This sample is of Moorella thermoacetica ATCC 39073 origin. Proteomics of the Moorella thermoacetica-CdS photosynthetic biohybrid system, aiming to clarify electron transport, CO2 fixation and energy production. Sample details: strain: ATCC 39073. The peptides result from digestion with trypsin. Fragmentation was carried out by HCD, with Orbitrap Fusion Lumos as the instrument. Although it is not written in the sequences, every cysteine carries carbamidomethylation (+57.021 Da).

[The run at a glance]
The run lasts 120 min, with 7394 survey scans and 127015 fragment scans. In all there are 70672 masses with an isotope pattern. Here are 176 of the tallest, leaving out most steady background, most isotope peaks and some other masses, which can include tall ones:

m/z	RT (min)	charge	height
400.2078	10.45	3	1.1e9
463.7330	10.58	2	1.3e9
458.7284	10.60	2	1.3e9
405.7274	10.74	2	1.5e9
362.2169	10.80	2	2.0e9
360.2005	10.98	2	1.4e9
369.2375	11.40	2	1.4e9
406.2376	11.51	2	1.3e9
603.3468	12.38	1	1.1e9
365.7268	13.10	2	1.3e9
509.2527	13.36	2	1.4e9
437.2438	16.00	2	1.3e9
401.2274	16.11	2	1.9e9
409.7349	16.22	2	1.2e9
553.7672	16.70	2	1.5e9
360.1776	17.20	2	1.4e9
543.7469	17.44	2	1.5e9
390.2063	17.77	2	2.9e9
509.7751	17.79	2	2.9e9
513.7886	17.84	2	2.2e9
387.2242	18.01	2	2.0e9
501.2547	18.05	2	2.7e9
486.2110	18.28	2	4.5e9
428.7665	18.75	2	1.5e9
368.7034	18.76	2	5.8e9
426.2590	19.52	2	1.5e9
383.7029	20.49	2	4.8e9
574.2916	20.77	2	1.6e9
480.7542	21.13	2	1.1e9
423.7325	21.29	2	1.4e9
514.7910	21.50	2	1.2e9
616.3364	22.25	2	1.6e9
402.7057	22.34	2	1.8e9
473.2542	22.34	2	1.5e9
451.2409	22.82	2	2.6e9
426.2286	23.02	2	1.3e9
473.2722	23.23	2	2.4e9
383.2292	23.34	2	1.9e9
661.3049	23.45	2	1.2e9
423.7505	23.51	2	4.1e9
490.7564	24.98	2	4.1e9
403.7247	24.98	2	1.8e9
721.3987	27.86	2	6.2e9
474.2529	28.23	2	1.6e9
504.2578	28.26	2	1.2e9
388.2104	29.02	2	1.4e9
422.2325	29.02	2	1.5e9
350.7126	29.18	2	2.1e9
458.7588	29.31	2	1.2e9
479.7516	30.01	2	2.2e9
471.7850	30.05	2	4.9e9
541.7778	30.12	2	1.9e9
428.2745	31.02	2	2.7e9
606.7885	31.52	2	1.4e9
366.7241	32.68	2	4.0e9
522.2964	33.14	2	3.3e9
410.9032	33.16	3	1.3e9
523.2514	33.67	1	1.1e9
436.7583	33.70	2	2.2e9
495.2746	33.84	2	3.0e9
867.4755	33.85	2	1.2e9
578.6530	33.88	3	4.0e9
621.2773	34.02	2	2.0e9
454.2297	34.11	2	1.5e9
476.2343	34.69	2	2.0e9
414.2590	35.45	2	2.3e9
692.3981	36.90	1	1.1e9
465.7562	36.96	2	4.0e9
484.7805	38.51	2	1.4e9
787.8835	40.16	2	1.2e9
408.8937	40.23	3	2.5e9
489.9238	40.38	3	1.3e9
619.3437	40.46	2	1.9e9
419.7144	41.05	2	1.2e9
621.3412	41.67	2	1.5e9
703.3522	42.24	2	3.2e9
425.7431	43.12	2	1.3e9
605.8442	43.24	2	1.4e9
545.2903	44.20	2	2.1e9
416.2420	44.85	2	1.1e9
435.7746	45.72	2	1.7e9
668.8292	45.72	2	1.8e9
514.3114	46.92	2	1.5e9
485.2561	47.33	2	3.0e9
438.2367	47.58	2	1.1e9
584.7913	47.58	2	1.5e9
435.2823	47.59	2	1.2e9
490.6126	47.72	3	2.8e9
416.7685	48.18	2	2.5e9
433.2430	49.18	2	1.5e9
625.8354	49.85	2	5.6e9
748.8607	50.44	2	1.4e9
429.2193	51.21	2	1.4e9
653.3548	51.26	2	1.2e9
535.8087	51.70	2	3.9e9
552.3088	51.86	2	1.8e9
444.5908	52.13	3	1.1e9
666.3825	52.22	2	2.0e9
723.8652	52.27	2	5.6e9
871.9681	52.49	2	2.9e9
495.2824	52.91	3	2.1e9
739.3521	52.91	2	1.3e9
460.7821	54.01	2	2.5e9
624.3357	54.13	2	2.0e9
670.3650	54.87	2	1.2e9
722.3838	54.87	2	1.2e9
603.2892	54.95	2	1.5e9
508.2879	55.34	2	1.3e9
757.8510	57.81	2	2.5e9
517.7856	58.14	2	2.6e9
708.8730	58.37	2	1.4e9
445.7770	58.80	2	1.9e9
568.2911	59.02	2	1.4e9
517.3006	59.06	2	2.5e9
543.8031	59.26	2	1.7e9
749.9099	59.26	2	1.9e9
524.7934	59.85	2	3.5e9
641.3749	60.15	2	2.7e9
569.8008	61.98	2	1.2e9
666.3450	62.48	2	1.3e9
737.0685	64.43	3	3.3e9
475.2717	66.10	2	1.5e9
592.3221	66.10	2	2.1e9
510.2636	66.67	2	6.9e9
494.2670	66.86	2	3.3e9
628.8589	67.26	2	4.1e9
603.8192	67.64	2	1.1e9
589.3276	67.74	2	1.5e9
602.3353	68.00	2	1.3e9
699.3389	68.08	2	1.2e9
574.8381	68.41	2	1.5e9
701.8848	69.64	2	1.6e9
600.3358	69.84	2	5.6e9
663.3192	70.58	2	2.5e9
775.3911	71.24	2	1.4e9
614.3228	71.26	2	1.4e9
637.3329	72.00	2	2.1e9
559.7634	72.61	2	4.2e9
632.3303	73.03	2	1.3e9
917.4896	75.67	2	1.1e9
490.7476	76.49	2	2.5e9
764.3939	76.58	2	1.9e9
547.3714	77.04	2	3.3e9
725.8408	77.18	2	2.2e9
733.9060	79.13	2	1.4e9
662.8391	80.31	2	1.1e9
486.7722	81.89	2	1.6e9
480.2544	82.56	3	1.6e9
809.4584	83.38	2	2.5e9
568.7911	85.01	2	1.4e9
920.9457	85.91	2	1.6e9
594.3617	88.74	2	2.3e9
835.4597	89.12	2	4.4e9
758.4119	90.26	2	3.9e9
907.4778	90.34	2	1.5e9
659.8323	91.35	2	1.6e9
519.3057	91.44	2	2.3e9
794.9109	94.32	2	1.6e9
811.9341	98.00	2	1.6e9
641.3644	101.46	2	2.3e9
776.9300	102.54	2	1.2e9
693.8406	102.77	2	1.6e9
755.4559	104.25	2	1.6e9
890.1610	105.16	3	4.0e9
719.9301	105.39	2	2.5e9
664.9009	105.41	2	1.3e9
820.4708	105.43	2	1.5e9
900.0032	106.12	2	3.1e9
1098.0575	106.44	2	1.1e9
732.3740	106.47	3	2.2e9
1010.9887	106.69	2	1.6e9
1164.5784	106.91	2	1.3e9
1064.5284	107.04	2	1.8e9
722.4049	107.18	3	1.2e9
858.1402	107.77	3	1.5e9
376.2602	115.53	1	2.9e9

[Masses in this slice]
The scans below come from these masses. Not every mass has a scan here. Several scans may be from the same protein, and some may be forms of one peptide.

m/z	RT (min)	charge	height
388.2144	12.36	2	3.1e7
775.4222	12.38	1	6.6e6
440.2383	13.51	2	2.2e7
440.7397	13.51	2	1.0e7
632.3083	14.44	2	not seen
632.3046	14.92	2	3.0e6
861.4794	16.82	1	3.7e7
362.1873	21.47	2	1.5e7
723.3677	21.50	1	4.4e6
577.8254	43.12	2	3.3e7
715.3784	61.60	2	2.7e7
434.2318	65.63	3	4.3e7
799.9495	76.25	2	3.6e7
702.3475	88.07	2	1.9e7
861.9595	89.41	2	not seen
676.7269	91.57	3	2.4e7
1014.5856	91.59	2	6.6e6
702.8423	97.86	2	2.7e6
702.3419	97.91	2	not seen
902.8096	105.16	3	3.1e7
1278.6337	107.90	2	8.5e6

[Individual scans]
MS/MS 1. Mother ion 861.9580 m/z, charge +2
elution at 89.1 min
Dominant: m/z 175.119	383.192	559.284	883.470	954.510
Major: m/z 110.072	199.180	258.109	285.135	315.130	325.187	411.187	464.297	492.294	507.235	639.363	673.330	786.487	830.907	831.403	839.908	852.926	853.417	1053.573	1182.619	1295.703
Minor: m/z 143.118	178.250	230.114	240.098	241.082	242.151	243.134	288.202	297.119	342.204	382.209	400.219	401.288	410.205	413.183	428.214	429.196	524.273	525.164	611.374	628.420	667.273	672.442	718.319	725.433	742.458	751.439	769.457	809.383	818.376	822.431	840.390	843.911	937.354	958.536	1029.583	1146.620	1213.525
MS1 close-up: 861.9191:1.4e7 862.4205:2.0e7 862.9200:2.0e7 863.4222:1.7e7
Candidate: QEGIIEVAPINPWEK (almost certain, 99%)
Protein: RNA binding S1 (Moth_0352, Q2RLK3)
Fragment annotation:
| m/z | ion |
|---|---|
| 230.11 | a2+ |
| 240.10 | b2-H2O+ |
| 241.08 | b2-NH3+ |
| 258.11 | b2+ |
| 297.12 | b3-H2O+ |
| 315.13 | b3+ |
| 325.19 | int PIN |
| 342.20 | int IEV |
| 400.22 | a4+ |
| 410.21 | b4-H2O+ |
| 411.19 | b4-NH3+ |
| 413.18 | int PWE |
| 428.21 | b4+ |
| 524.27 | b5-NH3+ |
| 559.28 | y4+ |
| 673.33 | y5+ |
| 822.43 | b8-H2O+ |
| 883.47 | y7+ |
| 954.51 | y8+ |
| 1053.57 | y9+ |
| 1146.62 | b11-H2O+ |
| 1182.62 | y10+ |
| 1295.70 | y11+ |

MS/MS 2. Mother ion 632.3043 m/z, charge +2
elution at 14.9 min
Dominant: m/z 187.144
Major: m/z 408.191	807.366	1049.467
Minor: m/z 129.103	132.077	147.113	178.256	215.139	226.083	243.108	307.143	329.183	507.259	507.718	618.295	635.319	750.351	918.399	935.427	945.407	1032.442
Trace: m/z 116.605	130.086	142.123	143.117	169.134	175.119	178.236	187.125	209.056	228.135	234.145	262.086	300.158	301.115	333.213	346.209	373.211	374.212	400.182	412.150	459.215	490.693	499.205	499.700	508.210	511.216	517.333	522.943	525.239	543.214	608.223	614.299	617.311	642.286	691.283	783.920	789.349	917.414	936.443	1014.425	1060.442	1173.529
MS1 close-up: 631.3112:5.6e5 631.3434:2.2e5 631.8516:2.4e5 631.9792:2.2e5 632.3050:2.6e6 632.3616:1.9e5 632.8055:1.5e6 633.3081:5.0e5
Candidate: TINQGDQVTCK (almost certain, 99%)
Protein: RNA binding S1 (Moth_0352, Q2RLK3)
Fragment annotation:
| m/z | ion |
|---|---|
| 129.10 | y1-H2O+ |
| 130.09 | y1-NH3+ |
| 147.11 | y1+ |
| 187.14 | a2+ |
| 215.14 | b2+ |
| 228.14 | int IN |
| 243.11 | int NQ |
| 262.09 | int TC |
| 301.12 | int QGD |
| 307.14 | y2+ |
| 329.18 | b3+ |
| 400.18 | int GDQV |
| 408.19 | y3+ |
| 459.22 | y8-H2O++ |
| 507.26 | y4+ |
| 525.24 | y9++ |
| 617.31 | y5-H2O+ |
| 618.30 | y5-NH3+ |
| 635.32 | y5+ |
| 750.35 | y6+ |
| 789.35 | y7-H2O+ |
| 807.37 | y7+ |
| 917.41 | y8-H2O+ |
| 918.40 | y8-NH3+ |
| 935.43 | y8+ |
| 1032.44 | y9-NH3+ |
| 1049.47 | y9+ |

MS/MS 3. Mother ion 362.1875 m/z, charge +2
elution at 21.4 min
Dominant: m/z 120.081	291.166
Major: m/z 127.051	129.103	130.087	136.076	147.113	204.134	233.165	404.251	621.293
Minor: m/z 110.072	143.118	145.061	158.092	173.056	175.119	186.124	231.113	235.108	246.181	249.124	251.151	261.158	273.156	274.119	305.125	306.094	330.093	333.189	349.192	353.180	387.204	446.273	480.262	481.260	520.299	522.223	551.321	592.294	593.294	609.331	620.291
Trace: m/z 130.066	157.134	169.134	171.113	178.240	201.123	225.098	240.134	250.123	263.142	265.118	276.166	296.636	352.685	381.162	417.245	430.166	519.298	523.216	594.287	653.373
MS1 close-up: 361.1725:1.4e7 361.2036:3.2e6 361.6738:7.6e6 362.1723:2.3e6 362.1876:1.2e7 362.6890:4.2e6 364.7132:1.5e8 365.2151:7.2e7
Candidate: GDFISGK (almost certain, 99%)
Protein: RNA binding S1 (Moth_0352, Q2RLK3)
Fragment annotation:
| m/z | ion |
|---|---|
| 120.08 | immonium F |
| 129.10 | y1-H2O+ |
| 130.09 | y1-NH3+ |
| 145.06 | a2+ |
| 147.11 | y1+ |
| 173.06 | b2+ |
| 186.12 | y2-H2O+ |
| 201.12 | int IS |
| 204.13 | y2+ |
| 233.17 | int FI-CO |
| 261.16 | int FI |
| 273.16 | y3-H2O+ |
| 276.17 | y5++ |
| 291.17 | y3+ |
| 353.18 | p-H2O++ |
| 404.25 | y4+ |
| 551.32 | y5+ |

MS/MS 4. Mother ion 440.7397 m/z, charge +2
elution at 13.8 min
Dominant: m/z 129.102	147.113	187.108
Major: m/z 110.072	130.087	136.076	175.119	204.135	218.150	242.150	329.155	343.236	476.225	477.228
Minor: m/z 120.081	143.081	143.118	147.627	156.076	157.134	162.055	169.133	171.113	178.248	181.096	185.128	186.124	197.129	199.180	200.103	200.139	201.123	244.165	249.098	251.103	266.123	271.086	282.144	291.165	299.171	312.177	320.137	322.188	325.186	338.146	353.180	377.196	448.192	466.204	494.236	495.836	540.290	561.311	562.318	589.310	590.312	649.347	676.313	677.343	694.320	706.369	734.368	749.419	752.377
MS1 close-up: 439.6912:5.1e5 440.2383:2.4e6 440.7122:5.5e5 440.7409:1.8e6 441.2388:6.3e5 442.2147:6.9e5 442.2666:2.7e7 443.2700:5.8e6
Candidate: RGDFISGK at M+1 (almost certain, 98%)
Protein: RNA binding S1 (Moth_0352, Q2RLK3)
Fragment annotation:
| m/z | ion |
|---|---|
| 120.08 | immonium F |
| 129.10 | y1-H2O+ |
| 130.09 | y1-NH3+ |
| 147.11 | y1+ |
| 186.12 | y2-H2O+ |
| 187.11 | y2-NH3+ |
| 204.14 | y2+ |
| 291.17 | y3+ |
| 329.16 | b3+ |
| 353.18 | y7-H2O++ |
| 476.23 | b4+ |
| 561.31 | a5+ |
| 562.32 | a5+ isotope |
| 589.31 | b5+ |
| 590.31 | b5+ isotope |

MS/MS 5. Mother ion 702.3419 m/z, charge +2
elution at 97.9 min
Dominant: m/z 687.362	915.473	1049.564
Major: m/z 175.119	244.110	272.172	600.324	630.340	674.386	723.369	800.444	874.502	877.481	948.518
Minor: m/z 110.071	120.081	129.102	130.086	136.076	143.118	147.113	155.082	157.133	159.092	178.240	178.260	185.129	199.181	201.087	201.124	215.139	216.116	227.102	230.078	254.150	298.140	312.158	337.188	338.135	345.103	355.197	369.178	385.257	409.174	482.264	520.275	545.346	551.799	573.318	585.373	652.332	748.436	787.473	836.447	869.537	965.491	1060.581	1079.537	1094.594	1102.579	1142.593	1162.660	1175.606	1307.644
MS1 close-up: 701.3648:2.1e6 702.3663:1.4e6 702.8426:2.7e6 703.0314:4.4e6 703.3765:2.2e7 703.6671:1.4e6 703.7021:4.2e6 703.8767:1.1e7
Candidate: NNDWSIEAIVSR (highly likely, 90%)
Protein: RNA binding S1 (Moth_0352, Q2RLK3)
Fragment annotation:
| m/z | ion |
|---|---|
| 159.09 | immonium W |
| 175.12 | y1+ |
| 545.35 | y5+ |
| 674.39 | y6+ |
| 787.47 | y7+ |
| 874.50 | y8+ |
| 1060.58 | y9+ |
| 1175.61 | y10+ |

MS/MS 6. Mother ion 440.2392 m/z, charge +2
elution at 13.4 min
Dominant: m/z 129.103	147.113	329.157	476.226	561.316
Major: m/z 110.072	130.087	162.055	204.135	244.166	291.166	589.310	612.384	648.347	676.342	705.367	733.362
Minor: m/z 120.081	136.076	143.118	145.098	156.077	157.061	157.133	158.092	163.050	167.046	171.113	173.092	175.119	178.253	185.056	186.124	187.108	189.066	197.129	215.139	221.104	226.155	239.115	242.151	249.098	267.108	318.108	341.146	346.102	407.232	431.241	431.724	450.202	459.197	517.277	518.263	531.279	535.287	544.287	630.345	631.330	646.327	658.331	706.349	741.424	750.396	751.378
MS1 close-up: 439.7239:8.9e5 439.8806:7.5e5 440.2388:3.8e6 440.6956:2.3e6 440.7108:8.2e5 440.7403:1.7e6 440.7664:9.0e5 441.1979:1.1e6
Against scan 3, the neutral mass is about 156.10 Da heavier. Recurring here: scan 3's y1+, y2+ and y3+. Shifted by that mass: that scan's b2+ to 329.16 (b3+ here).
Candidate: RGDFISGK (almost certain, 99%)
Protein: RNA binding S1 (Moth_0352, Q2RLK3)
Fragment annotation:
| m/z | ion |
|---|---|
| 120.08 | immonium F |
| 129.10 | y1-H2O+ |
| 130.09 | y1-NH3+ |
| 147.11 | y1+ |
| 186.12 | y2-H2O+ |
| 187.11 | y2-NH3+ |
| 204.14 | y2+ |
| 291.17 | y3+ |
| 329.16 | b3+ |
| 431.72 | p-NH3++ |
| 459.20 | b4-NH3+ |
| 476.23 | b4+ |
| 561.32 | a5+ |
| 589.31 | b5+ |
| 648.35 | a6+ |
| 658.33 | b6-H2O+ |
| 676.34 | b6+ |
| 705.37 | a7+ |
| 733.36 | b7+ |

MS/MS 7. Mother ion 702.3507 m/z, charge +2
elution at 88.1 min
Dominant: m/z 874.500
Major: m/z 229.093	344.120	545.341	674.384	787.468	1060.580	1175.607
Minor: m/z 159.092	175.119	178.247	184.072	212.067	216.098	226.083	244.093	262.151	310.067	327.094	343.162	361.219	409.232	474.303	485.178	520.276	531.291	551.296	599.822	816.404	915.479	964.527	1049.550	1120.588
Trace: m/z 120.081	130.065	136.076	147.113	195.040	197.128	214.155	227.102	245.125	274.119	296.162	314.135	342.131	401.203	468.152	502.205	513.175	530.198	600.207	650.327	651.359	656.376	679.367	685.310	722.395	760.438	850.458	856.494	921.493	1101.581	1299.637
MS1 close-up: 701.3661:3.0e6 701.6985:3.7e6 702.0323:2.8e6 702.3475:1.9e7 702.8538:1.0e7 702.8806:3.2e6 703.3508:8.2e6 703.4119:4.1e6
The same precursor as scan 5, but 10 min earlier. The peaks in common include scan 5's y1+, y5+, y6+, y7+, y8+, y9+ and y10+.
Candidate: NNDWSIEAIVSR (almost certain, 99%)
Protein: RNA binding S1 (Moth_0352, Q2RLK3)
Fragment annotation:
| m/z | ion |
|---|---|
| 159.09 | immonium W |
| 175.12 | y1+ |
| 212.07 | b2-NH3+ |
| 229.09 | b2+ |
| 245.13 | y2-NH3+ |
| 262.15 | y2+ |
| 274.12 | int WS |
| 327.09 | b3-NH3+ |
| 344.12 | b3+ |
| 361.22 | y3+ |
| 401.20 | int SIEA |
| 474.30 | y4+ |
| 502.21 | a4+ |
| 513.18 | b4-NH3+ |
| 530.20 | b4+ |
| 545.34 | y5+ |
| 600.21 | b5-NH3+ |
| 656.38 | y6-H2O+ |
| 674.38 | y6+ |
| 787.47 | y7+ |
| 856.49 | y8-H2O+ |
| 874.50 | y8+ |
| 1060.58 | y9+ |
| 1175.61 | y10+ |
Further peaks fit a co-eluting peptide: QIAAWPDTVAGAAQALEPHR [z=3] - y3+ 409.23, y5+ 651.36, y6+ 722.40, y7+ 850.46, y8+ 921.49, y10+ 1049.55, y11+ 1120.59

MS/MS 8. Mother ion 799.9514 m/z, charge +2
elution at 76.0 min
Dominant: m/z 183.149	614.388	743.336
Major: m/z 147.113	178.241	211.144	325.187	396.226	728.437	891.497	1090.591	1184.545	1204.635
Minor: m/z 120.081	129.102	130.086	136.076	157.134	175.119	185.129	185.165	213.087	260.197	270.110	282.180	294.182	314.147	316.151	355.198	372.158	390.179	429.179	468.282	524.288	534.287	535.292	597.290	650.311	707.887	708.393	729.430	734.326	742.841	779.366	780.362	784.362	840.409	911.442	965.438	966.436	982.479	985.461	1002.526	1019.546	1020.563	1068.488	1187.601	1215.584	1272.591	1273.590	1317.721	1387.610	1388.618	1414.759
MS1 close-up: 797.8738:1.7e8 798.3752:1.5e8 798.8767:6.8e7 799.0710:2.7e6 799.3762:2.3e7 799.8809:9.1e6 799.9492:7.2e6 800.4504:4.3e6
Candidate: ALPLNAQYNPGSLIK (almost certain, 99%)
Protein: RNA binding S1 (Moth_0352, Q2RLK3)
Fragment annotation:
| m/z | ion |
|---|---|
| 129.10 | y1-H2O+ |
| 130.09 | y1-NH3+ |
| 136.08 | immonium Y |
| 147.11 | y1+ |
| 157.13 | a2+ |
| 185.13 | b2+ |
| 260.20 | y2+ |
| 282.18 | b3+ |
| 314.15 | int NAQ |
| 325.19 | int PLN |
| 355.20 | int PGSL |
| 396.23 | int PLNA |
| 468.28 | int PGSLI |
| 614.39 | y6+ |
| 707.89 | y13++ |
| 708.39 | y13++ isotope |
| 728.44 | y7+ |
| 891.50 | y8+ |
| 1002.53 | y9-NH3+ |
| 1019.55 | y9+ |
| 1090.59 | y10+ |
| 1187.60 | y11-NH3+ |
| 1204.64 | y11+ |
| 1317.72 | y12+ |
| 1414.76 | y13+ |

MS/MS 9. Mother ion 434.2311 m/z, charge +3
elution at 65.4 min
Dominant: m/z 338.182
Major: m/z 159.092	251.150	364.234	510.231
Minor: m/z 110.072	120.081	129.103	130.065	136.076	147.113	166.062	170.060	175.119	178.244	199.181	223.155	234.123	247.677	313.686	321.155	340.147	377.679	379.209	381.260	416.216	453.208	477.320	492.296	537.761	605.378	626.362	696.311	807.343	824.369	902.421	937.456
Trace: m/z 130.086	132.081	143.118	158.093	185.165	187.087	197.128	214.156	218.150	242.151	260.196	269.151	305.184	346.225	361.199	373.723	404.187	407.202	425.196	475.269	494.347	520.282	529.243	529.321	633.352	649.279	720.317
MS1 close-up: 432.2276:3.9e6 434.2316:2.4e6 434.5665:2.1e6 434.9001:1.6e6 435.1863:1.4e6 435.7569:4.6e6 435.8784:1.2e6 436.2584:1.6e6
Candidate: ILHLQWGDYR (almost certain, 99%)
Protein: RNA binding S1 (Moth_0352, Q2RLK3)
Fragment annotation:
| m/z | ion |
|---|---|
| 110.07 | immonium H |
| 136.08 | immonium Y |
| 158.09 | y1-NH3+ |
| 159.09 | immonium W |
| 175.12 | y1+ |
| 199.18 | a2+ |
| 214.16 | int LQ-CO |
| 223.16 | int LH-CO |
| 242.15 | int LQ |
| 251.15 | int LH |
| 321.16 | y2-NH3+ |
| 338.18 | y2+ |
| 340.15 | y5-NH3++ |
| 346.23 | b3-H2O+ |
| 364.23 | b3+ |
| 379.21 | int HLQ |
| 453.21 | y3+ |
| 477.32 | b4+ |
| 492.30 | int LHLQ |
| 510.23 | y4+ |
| 529.24 | y8-NH3++ |
| 537.76 | y8++ |
| 605.38 | b5+ |
| 696.31 | y5+ |
| 807.34 | y6-NH3+ |
| 824.37 | y6+ |
| 937.46 | y7+ |

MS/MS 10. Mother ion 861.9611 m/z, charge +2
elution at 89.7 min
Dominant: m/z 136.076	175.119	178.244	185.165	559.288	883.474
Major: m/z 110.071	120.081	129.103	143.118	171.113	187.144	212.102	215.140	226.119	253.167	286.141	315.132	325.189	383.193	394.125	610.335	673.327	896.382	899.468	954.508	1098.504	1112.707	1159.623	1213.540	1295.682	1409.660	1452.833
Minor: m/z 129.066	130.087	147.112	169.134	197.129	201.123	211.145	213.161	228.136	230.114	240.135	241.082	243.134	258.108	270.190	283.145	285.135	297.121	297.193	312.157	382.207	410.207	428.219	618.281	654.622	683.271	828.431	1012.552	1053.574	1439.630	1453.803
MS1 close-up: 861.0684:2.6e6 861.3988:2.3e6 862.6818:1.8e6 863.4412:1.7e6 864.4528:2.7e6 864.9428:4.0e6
Same precursor as scan 1. Shared peaks include scan 1's b3+, b4+, y4+, y5+, y7+, y8+, y9+ and y11+.
Candidate: QEGIIEVAPINPWEK (almost certain, 99%)
Protein: RNA binding S1 (Moth_0352, Q2RLK3)
Fragment annotation:
| m/z | ion |
|---|---|
| 129.10 | y1-H2O+ |
| 130.09 | y1-NH3+ |
| 147.11 | y1+ |
| 230.11 | a2+ |
| 241.08 | b2-NH3+ |
| 258.11 | b2+ |
| 297.12 | b3-H2O+ |
| 315.13 | b3+ |
| 325.19 | int PIN |
| 410.21 | b4-H2O+ |
| 428.22 | b4+ |
| 559.29 | y4+ |
| 673.33 | y5+ |
| 883.47 | y7+ |
| 954.51 | y8+ |
| 1053.57 | y9+ |
| 1295.68 | y11+ |

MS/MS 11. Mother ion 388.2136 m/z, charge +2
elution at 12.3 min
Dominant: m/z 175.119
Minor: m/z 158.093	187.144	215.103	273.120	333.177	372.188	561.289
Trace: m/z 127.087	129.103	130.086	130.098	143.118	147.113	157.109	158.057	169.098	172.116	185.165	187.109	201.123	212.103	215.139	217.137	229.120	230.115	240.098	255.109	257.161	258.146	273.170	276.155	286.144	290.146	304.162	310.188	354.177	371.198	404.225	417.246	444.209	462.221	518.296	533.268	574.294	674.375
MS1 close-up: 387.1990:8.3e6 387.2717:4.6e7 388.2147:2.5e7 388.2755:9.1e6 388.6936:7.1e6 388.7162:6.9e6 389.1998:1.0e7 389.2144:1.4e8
Candidate: TLVEGEK (almost certain, 99%)
Protein: RNA binding S1 (Moth_0352, Q2RLK3)
Fragment annotation:
| m/z | ion |
|---|---|
| 129.10 | y1-H2O+ |
| 130.09 | y1-NH3+ |
| 147.11 | y1+ |
| 187.14 | a2+ |
| 215.14 | b2+ |
| 258.15 | y2-H2O+ |
| 276.16 | y2+ |
| 333.18 | y3+ |
| 444.21 | y4-H2O+ |
| 462.22 | y4+ |
| 561.29 | y5+ |
| 674.38 | y6+ |

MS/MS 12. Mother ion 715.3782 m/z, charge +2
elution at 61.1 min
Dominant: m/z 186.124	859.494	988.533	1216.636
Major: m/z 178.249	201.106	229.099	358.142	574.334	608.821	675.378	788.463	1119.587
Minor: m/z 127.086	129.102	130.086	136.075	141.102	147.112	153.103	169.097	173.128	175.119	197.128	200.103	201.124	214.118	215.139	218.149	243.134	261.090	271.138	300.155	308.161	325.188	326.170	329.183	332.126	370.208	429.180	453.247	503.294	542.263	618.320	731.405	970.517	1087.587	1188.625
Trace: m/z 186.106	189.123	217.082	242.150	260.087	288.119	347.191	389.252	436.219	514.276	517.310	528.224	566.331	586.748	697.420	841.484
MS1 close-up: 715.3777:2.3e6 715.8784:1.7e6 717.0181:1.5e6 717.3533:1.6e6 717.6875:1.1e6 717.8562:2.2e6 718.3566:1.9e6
Candidate: NVPMEALTGQTIR (almost certain, 99%)
Protein: RNA binding S1 (Moth_0352, Q2RLK3)
Fragment annotation:
| m/z | ion |
|---|---|
| 175.12 | y1+ |
| 186.12 | a2+ |
| 197.13 | int VP |
| 201.11 | int PM-CO |
| 214.12 | b2+ |
| 215.14 | int LT |
| 229.10 | int PM |
| 261.09 | int ME |
| 329.18 | y6-H2O++ |
| 332.13 | int MEA |
| 358.14 | int PME |
| 389.25 | y3+ |
| 429.18 | int PMEA |
| 517.31 | y4+ |
| 542.26 | int PMEAL |
| 574.33 | y5+ |
| 608.82 | y11++ |
| 675.38 | y6+ |
| 788.46 | y7+ |
| 841.48 | y8-H2O+ |
| 859.49 | y8+ |
| 988.53 | y9+ |
| 1119.59 | y10+ |
| 1216.64 | y11+ |
Further peaks fit a co-eluting peptide: ELTVEQIDTINR [z=2] - b2+ 243.13, y4+ 503.29, y5+ 618.32, y6+ 731.41, y10+ 1188.63

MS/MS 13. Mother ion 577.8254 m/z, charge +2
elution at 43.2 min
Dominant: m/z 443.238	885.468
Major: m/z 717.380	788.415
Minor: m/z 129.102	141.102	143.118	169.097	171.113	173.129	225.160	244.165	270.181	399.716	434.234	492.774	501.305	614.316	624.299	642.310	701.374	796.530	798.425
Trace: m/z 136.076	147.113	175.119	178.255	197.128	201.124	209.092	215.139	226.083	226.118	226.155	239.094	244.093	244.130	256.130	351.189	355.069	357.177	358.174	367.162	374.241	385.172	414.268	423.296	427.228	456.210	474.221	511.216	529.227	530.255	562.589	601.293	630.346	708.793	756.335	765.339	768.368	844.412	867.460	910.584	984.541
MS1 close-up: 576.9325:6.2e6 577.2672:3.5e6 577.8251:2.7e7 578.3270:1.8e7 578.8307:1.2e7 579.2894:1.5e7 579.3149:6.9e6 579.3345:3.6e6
Candidate: GLVPASESGLPK (almost certain, 99%)
Protein: RNA binding S1 (Moth_0352, Q2RLK3)
Fragment annotation:
| m/z | ion |
|---|---|
| 129.10 | y1-H2O+ |
| 141.10 | int PA-CO |
| 143.12 | a2+ |
| 147.11 | y1+ |
| 169.10 | int PA |
| 171.11 | b2+ |
| 197.13 | int VP |
| 226.16 | y2-H2O+ |
| 244.17 | y2+ |
| 256.13 | int PAS |
| 270.18 | b3+ |
| 385.17 | int PASE |
| 414.27 | y4+ |
| 434.23 | y9-H2O++ |
| 443.24 | y9++ |
| 492.77 | y10++ |
| 501.31 | y5+ |
| 529.23 | int PASESG |
| 630.35 | y6+ |
| 717.38 | y7+ |
| 788.42 | y8+ |
| 867.46 | y9-H2O+ |
| 885.47 | y9+ |
| 984.54 | y10+ |

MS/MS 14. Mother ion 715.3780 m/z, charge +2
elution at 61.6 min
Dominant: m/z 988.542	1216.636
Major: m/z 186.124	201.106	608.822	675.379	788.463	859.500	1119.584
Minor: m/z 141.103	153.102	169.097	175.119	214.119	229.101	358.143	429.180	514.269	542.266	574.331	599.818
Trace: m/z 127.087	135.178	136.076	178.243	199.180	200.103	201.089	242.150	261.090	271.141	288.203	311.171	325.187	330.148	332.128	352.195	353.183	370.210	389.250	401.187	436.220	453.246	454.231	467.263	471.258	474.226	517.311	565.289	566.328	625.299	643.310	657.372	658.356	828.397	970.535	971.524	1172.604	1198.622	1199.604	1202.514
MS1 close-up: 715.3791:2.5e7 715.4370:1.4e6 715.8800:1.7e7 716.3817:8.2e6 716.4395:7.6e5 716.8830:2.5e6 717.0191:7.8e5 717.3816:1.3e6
The same precursor as scan 12. Recurring here: scan 12's y5+, y6+, y7+, y8+, y9+, y10+, y11+ and y11++.
Candidate: NVPMEALTGQTIR (almost certain, 99%)
Protein: RNA binding S1 (Moth_0352, Q2RLK3)
Fragment annotation:
| m/z | ion |
|---|---|
| 175.12 | y1+ |
| 186.12 | a2+ |
| 201.09 | int EA |
| 201.11 | int PM-CO |
| 214.12 | b2+ |
| 229.10 | int PM |
| 261.09 | int ME |
| 288.20 | y2+ |
| 311.17 | b3+ |
| 332.13 | int MEA |
| 358.14 | int PME |
| 389.25 | y3+ |
| 429.18 | int PMEA |
| 517.31 | y4+ |
| 542.27 | int PMEAL |
| 574.33 | y5+ |
| 599.82 | y11-H2O++ |
| 608.82 | y11++ |
| 643.31 | int PMEALT |
| 657.37 | y6-H2O+ |
| 658.36 | y12++ |
| 675.38 | y6+ |
| 788.46 | y7+ |
| 859.50 | y8+ |
| 970.54 | y9-H2O+ |
| 971.52 | y9-NH3+ |
| 988.54 | y9+ |
| 1119.58 | y10+ |
| 1198.62 | y11-H2O+ |
| 1199.60 | y11-NH3+ |
| 1216.64 | y11+ |

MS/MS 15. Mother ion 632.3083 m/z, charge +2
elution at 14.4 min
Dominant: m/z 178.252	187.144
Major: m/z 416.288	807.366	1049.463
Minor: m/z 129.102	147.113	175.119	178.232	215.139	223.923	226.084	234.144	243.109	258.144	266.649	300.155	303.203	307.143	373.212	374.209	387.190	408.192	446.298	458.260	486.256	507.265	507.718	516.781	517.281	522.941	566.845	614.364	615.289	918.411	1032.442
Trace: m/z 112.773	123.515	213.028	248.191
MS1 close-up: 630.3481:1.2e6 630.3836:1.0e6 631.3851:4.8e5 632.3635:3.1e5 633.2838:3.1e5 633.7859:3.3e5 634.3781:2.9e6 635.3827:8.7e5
Same precursor as scan 2 and at about the same time. The peaks in common include that scan's b2+, y1+, y2+, y3+, y4+, y7+ and y9+.
Candidate: TINQGDQVTCK (highly likely, 90%)
Protein: RNA binding S1 (Moth_0352, Q2RLK3)
Fragment annotation:
| m/z | ion |
|---|---|
| 129.10 | y1-H2O+ |
| 147.11 | y1+ |
| 187.14 | a2+ |
| 215.14 | b2+ |
| 307.14 | y2+ |
| 408.19 | y3+ |
| 507.27 | y4+ |
| 807.37 | y7+ |
| 918.41 | y8-NH3+ |
| 1032.44 | y9-NH3+ |
| 1049.46 | y9+ |

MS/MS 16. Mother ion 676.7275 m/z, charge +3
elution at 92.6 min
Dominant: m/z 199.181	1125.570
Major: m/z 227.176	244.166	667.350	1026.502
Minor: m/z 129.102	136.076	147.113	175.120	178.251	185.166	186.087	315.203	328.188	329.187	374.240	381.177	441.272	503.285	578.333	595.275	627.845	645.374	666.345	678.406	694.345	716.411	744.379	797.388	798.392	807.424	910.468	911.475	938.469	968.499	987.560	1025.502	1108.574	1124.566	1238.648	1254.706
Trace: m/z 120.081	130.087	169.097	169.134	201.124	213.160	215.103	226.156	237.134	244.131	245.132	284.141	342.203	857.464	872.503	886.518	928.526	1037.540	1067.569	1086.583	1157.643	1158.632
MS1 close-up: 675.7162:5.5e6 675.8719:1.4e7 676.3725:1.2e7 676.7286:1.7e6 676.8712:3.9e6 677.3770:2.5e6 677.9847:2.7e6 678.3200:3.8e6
Candidate: HVLVEVPPGITGLAPYPLR (highly likely, 90%)
Protein: RNA binding S1 (Moth_0352, Q2RLK3)
Fragment annotation:
| m/z | ion |
|---|---|
| 136.08 | immonium Y |
| 175.12 | y1+ |
| 237.13 | b2+ |
| 578.33 | b5+ |
| 645.37 | y5+ |
| 716.41 | y6+ |
| 886.52 | y8+ |
| 928.53 | b9+ |
| 987.56 | y9+ |
| 1254.71 | y12+ |
Further peaks fit a co-eluting peptide: LIVDLMYEGGIK [z=2] - y1+ 147.11, b2+ 227.18, y4+ 374.24, b4+ 441.27, y5+ 503.29, y6+ 666.35, y7+ 797.39, y8+ 910.47, y9+ 1025.50, y10+ 1124.57

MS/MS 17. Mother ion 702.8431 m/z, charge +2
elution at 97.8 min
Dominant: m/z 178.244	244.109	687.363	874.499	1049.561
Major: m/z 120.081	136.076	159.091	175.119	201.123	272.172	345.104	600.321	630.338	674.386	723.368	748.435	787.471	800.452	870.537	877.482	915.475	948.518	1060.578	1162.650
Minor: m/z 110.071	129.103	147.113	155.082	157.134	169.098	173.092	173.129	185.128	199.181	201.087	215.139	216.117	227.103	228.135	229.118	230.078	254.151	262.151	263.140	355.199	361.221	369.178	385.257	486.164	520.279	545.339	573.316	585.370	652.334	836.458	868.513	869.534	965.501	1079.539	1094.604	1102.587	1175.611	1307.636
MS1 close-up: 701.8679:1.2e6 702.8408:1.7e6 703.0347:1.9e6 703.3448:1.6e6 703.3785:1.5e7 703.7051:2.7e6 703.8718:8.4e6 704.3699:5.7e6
Compared with scan 7, the neutral mass is about 0.98 Da heavier. Shared peaks include scan 7's y2+, y3+, y5+, y6+, y7+, y8+, y9+ and y10+. Moved by the same mass: scan 7's b2+ to 230.08, b3+ to 345.10.
Candidate: NN(+0.98)DWSIEAIVSR (more likely than not, 75%); or N(+0.98)NDWSIEAIVSR (less likely, 25%)
Protein: RNA binding S1 (Moth_0352, Q2RLK3)
Fragment annotation (top candidate):
| m/z | ion |
|---|---|
| 159.09 | immonium W |
| 175.12 | y1+ |
| 230.08 | b2+ |
| 262.15 | y2+ |
| 345.10 | b3+ |
| 361.22 | y3+ |
| 545.34 | y5+ |
| 674.39 | y6+ |
| 787.47 | y7+ |
| 874.50 | y8+ |
| 1060.58 | y9+ |
| 1175.61 | y10+ |

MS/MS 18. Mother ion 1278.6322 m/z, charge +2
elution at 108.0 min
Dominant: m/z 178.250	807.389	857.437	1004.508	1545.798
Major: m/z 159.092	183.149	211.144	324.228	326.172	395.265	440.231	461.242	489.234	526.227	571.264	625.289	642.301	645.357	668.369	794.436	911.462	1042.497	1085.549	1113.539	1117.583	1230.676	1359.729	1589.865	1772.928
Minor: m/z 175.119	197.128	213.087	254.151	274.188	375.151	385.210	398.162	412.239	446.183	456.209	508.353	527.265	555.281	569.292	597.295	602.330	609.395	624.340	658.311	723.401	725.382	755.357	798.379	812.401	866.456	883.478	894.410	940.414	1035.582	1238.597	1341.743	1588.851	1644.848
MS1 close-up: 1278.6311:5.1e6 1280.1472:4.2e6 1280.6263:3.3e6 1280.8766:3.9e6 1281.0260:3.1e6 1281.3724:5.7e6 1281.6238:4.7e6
Candidate: VTWPDGQGAVWELIFPDIEEVR (highly likely, 90%)
Protein: RNA binding S1 (Moth_0352, Q2RLK3)
Fragment annotation:
| m/z | ion |
|---|---|
| 159.09 | immonium W |
| 175.12 | y1+ |
| 274.19 | y2+ |
| 326.17 | int PDI |
| 526.23 | int PDGQGA |
| 645.36 | y5+ |
| 857.44 | y7+ |
| 894.41 | b9-H2O+ |
| 1004.51 | y8+ |
| 1085.55 | y19++ |
| 1117.58 | y9+ |
| 1230.68 | y10+ |
| 1359.73 | y11+ |
| 1545.80 | y12+ |
| 1772.93 | y15+ |

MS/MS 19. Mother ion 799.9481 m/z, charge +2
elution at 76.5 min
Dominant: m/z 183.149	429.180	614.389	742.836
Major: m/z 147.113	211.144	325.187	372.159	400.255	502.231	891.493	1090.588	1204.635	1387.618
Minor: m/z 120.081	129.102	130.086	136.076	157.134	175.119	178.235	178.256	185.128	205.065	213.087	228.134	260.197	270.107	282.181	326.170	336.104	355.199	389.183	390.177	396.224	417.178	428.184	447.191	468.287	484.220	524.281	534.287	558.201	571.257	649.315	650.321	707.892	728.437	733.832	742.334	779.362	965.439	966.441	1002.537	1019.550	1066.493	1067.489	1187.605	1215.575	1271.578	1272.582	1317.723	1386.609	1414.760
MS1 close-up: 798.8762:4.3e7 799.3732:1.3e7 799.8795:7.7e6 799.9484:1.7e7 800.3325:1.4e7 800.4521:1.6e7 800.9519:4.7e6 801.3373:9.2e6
Same precursor as scan 8 and at about the same time. Shared peaks include that scan's y7+, y8+, y9+, y10+, y11+, y12+, y13+ and y13++.
Candidate: ALPLNAQYNPGSLIK (almost certain, 99%)
Protein: RNA binding S1 (Moth_0352, Q2RLK3)
Fragment annotation:
| m/z | ion |
|---|---|
| 129.10 | y1-H2O+ |
| 130.09 | y1-NH3+ |
| 136.08 | immonium Y |
| 147.11 | y1+ |
| 157.13 | a2+ |
| 185.13 | b2+ |
| 260.20 | y2+ |
| 282.18 | b3+ |
| 325.19 | int PLN |
| 355.20 | int PGSL |
| 396.22 | int PLNA |
| 524.28 | int PLNAQ |
| 614.39 | y6+ |
| 707.89 | y13++ |
| 728.44 | y7+ |
| 891.49 | y8+ |
| 1002.54 | y9-NH3+ |
| 1019.55 | y9+ |
| 1090.59 | y10+ |
| 1187.61 | y11-NH3+ |
| 1204.64 | y11+ |
| 1317.72 | y12+ |
| 1414.76 | y13+ |

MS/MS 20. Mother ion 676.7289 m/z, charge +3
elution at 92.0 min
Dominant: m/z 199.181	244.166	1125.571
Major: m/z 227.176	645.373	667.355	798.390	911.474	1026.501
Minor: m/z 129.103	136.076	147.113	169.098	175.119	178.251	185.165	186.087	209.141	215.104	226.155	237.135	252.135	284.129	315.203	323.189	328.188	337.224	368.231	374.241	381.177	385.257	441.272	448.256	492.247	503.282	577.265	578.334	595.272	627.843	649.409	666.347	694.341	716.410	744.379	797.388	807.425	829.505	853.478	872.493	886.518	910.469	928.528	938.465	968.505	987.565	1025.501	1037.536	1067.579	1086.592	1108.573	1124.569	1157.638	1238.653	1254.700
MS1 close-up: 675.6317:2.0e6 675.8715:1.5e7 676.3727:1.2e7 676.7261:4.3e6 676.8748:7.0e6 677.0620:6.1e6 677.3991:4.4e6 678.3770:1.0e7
Same precursor as scan 16. Shared peaks include that scan's b2+, b5+, b9+, y1+, y5+, y6+, y8+ and y9+.
Candidate: HVLVEVPPGITGLAPYPLR (almost certain, 99%)
Protein: RNA binding S1 (Moth_0352, Q2RLK3)
Fragment annotation:
| m/z | ion |
|---|---|
| 136.08 | immonium Y |
| 175.12 | y1+ |
| 209.14 | a2+ |
| 237.14 | b2+ |
| 323.19 | y5++ |
| 368.23 | y3-NH3+ |
| 385.26 | y3+ |
| 578.33 | b5+ |
| 645.37 | y5+ |
| 716.41 | y6+ |
| 886.52 | y8+ |
| 928.53 | b9+ |
| 987.57 | y9+ |
Further peaks fit a co-eluting peptide: LIVDLMYEGGIK [z=2] - y1+ 147.11, b2+ 227.18, y4+ 374.24, b4+ 441.27, y5+ 503.28, y6+ 666.35, y7+ 797.39, y8+ 910.47, y9+ 1025.50, y10+ 1124.57

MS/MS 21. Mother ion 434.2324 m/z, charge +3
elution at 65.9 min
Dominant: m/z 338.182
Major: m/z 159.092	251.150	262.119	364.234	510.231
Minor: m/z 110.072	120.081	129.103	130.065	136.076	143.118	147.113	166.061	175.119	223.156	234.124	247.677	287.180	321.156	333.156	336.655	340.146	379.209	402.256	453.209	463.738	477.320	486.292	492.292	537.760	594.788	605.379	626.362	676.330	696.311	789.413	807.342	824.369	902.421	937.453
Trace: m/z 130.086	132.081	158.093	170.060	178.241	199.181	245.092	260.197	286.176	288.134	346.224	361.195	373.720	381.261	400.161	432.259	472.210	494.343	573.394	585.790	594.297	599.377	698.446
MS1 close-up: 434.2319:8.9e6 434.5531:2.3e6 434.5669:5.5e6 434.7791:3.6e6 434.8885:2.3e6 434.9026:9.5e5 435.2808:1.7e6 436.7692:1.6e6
Same precursor as scan 9. Shared peaks include that scan's y1+, y2+, y3+, y4+, y5+, y6+, y7+ and y8++.
Candidate: ILHLQWGDYR (almost certain, 99%)
Protein: RNA binding S1 (Moth_0352, Q2RLK3)
Fragment annotation:
| m/z | ion |
|---|---|
| 110.07 | immonium H |
| 136.08 | immonium Y |
| 158.09 | y1-NH3+ |
| 159.09 | immonium W |
| 175.12 | y1+ |
| 199.18 | a2+ |
| 223.16 | int LH-CO |
| 251.15 | int LH |
| 321.16 | y2-NH3+ |
| 338.18 | y2+ |
| 340.15 | y5-NH3++ |
| 346.22 | b3-H2O+ |
| 364.23 | b3+ |
| 379.21 | int HLQ |
| 453.21 | y3+ |
| 477.32 | b4+ |
| 492.29 | int LHLQ |
| 510.23 | y4+ |
| 537.76 | y8++ |
| 585.79 | y9-NH3++ |
| 594.30 | y9++ |
| 605.38 | b5+ |
| 696.31 | y5+ |
| 807.34 | y6-NH3+ |
| 824.37 | y6+ |
| 937.45 | y7+ |

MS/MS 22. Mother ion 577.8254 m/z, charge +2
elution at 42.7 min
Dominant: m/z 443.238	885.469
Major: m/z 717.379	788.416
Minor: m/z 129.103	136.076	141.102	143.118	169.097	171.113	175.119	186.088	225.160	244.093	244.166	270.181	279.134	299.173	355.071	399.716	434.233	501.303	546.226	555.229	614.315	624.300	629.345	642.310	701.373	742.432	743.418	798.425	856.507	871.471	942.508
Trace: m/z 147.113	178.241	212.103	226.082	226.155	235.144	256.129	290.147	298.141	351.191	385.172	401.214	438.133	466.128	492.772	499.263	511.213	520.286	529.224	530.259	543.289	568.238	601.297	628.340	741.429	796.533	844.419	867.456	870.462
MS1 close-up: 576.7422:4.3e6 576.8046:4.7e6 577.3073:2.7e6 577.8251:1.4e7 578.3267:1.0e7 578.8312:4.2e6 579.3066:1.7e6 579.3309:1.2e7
The same precursor as scan 13 and at about the same time. Recurring here: that scan's y1+, y2+, y5+, y7+, y8+, y9+, y9++ and y10++.
Candidate: GLVPASESGLPK (almost certain, 99%)
Protein: RNA binding S1 (Moth_0352, Q2RLK3)
Fragment annotation:
| m/z | ion |
|---|---|
| 129.10 | y1-H2O+ |
| 141.10 | int PA-CO |
| 143.12 | a2+ |
| 147.11 | y1+ |
| 169.10 | int PA |
| 171.11 | b2+ |
| 226.16 | y2-H2O+ |
| 244.17 | y2+ |
| 256.13 | int PAS |
| 270.18 | b3+ |
| 385.17 | int PASE |
| 434.23 | y9-H2O++ |
| 443.24 | y9++ |
| 492.77 | y10++ |
| 501.30 | y5+ |
| 529.22 | int PASESG |
| 717.38 | y7+ |
| 788.42 | y8+ |
| 867.46 | y9-H2O+ |
| 885.47 | y9+ |
Further peaks fit a co-eluting peptide: GGPAEINLPER [z=2] - y1+ 175.12, b3+ 212.10, y3+ 401.21, y5+ 628.34, y6+ 741.43

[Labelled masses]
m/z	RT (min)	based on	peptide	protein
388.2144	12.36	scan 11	TLVEGEK	RNA binding S1 (Q2RLK3)
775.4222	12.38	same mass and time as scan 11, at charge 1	TLVEGEK	RNA binding S1 (Q2RLK3)
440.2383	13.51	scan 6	RGDFISGK	RNA binding S1 (Q2RLK3)
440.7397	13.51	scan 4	RGDFISGK at M+1	RNA binding S1 (Q2RLK3)
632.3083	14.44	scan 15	TINQGDQVTCK	RNA binding S1 (Q2RLK3)
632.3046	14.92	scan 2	TINQGDQVTCK	RNA binding S1 (Q2RLK3)
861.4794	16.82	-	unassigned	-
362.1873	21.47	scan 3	GDFISGK	RNA binding S1 (Q2RLK3)
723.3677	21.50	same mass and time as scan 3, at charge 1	GDFISGK	RNA binding S1 (Q2RLK3)
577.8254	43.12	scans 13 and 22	GLVPASESGLPK	RNA binding S1 (Q2RLK3)
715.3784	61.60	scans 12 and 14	NVPMEALTGQTIR	RNA binding S1 (Q2RLK3)
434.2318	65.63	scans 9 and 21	ILHLQWGDYR	RNA binding S1 (Q2RLK3)
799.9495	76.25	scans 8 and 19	ALPLNAQYNPGSLIK	RNA binding S1 (Q2RLK3)
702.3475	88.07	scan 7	NNDWSIEAIVSR	RNA binding S1 (Q2RLK3)
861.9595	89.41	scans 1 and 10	QEGIIEVAPINPWEK	RNA binding S1 (Q2RLK3)
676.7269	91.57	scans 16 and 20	HVLVEVPPGITGLAPYPLR	RNA binding S1 (Q2RLK3)
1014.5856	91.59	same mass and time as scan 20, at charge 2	HVLVEVPPGITGLAPYPLR	RNA binding S1 (Q2RLK3)
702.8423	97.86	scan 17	NN(+0.98)DWSIEAIVSR (site uncertain)	RNA binding S1 (Q2RLK3)
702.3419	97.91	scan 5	NNDWSIEAIVSR	RNA binding S1 (Q2RLK3)
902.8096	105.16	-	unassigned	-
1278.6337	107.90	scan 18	VTWPDGQGAVWELIFPDIEEVR	RNA binding S1 (Q2RLK3)

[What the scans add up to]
- Scans 1, 2, 3, 4, 5, 6, 7, 8, 9, 10, 11, 12, 13, 14, 15, 16, 17, 18, 19, 20, 21 and 22: 12 peptides of RNA binding S1 (Moth_0352, Q2RLK3). These scans cover residues 21-79, 110-116, 153-167, 176-190, 195-202, 211-229, 231-241 and 251-260 of its 271 residues.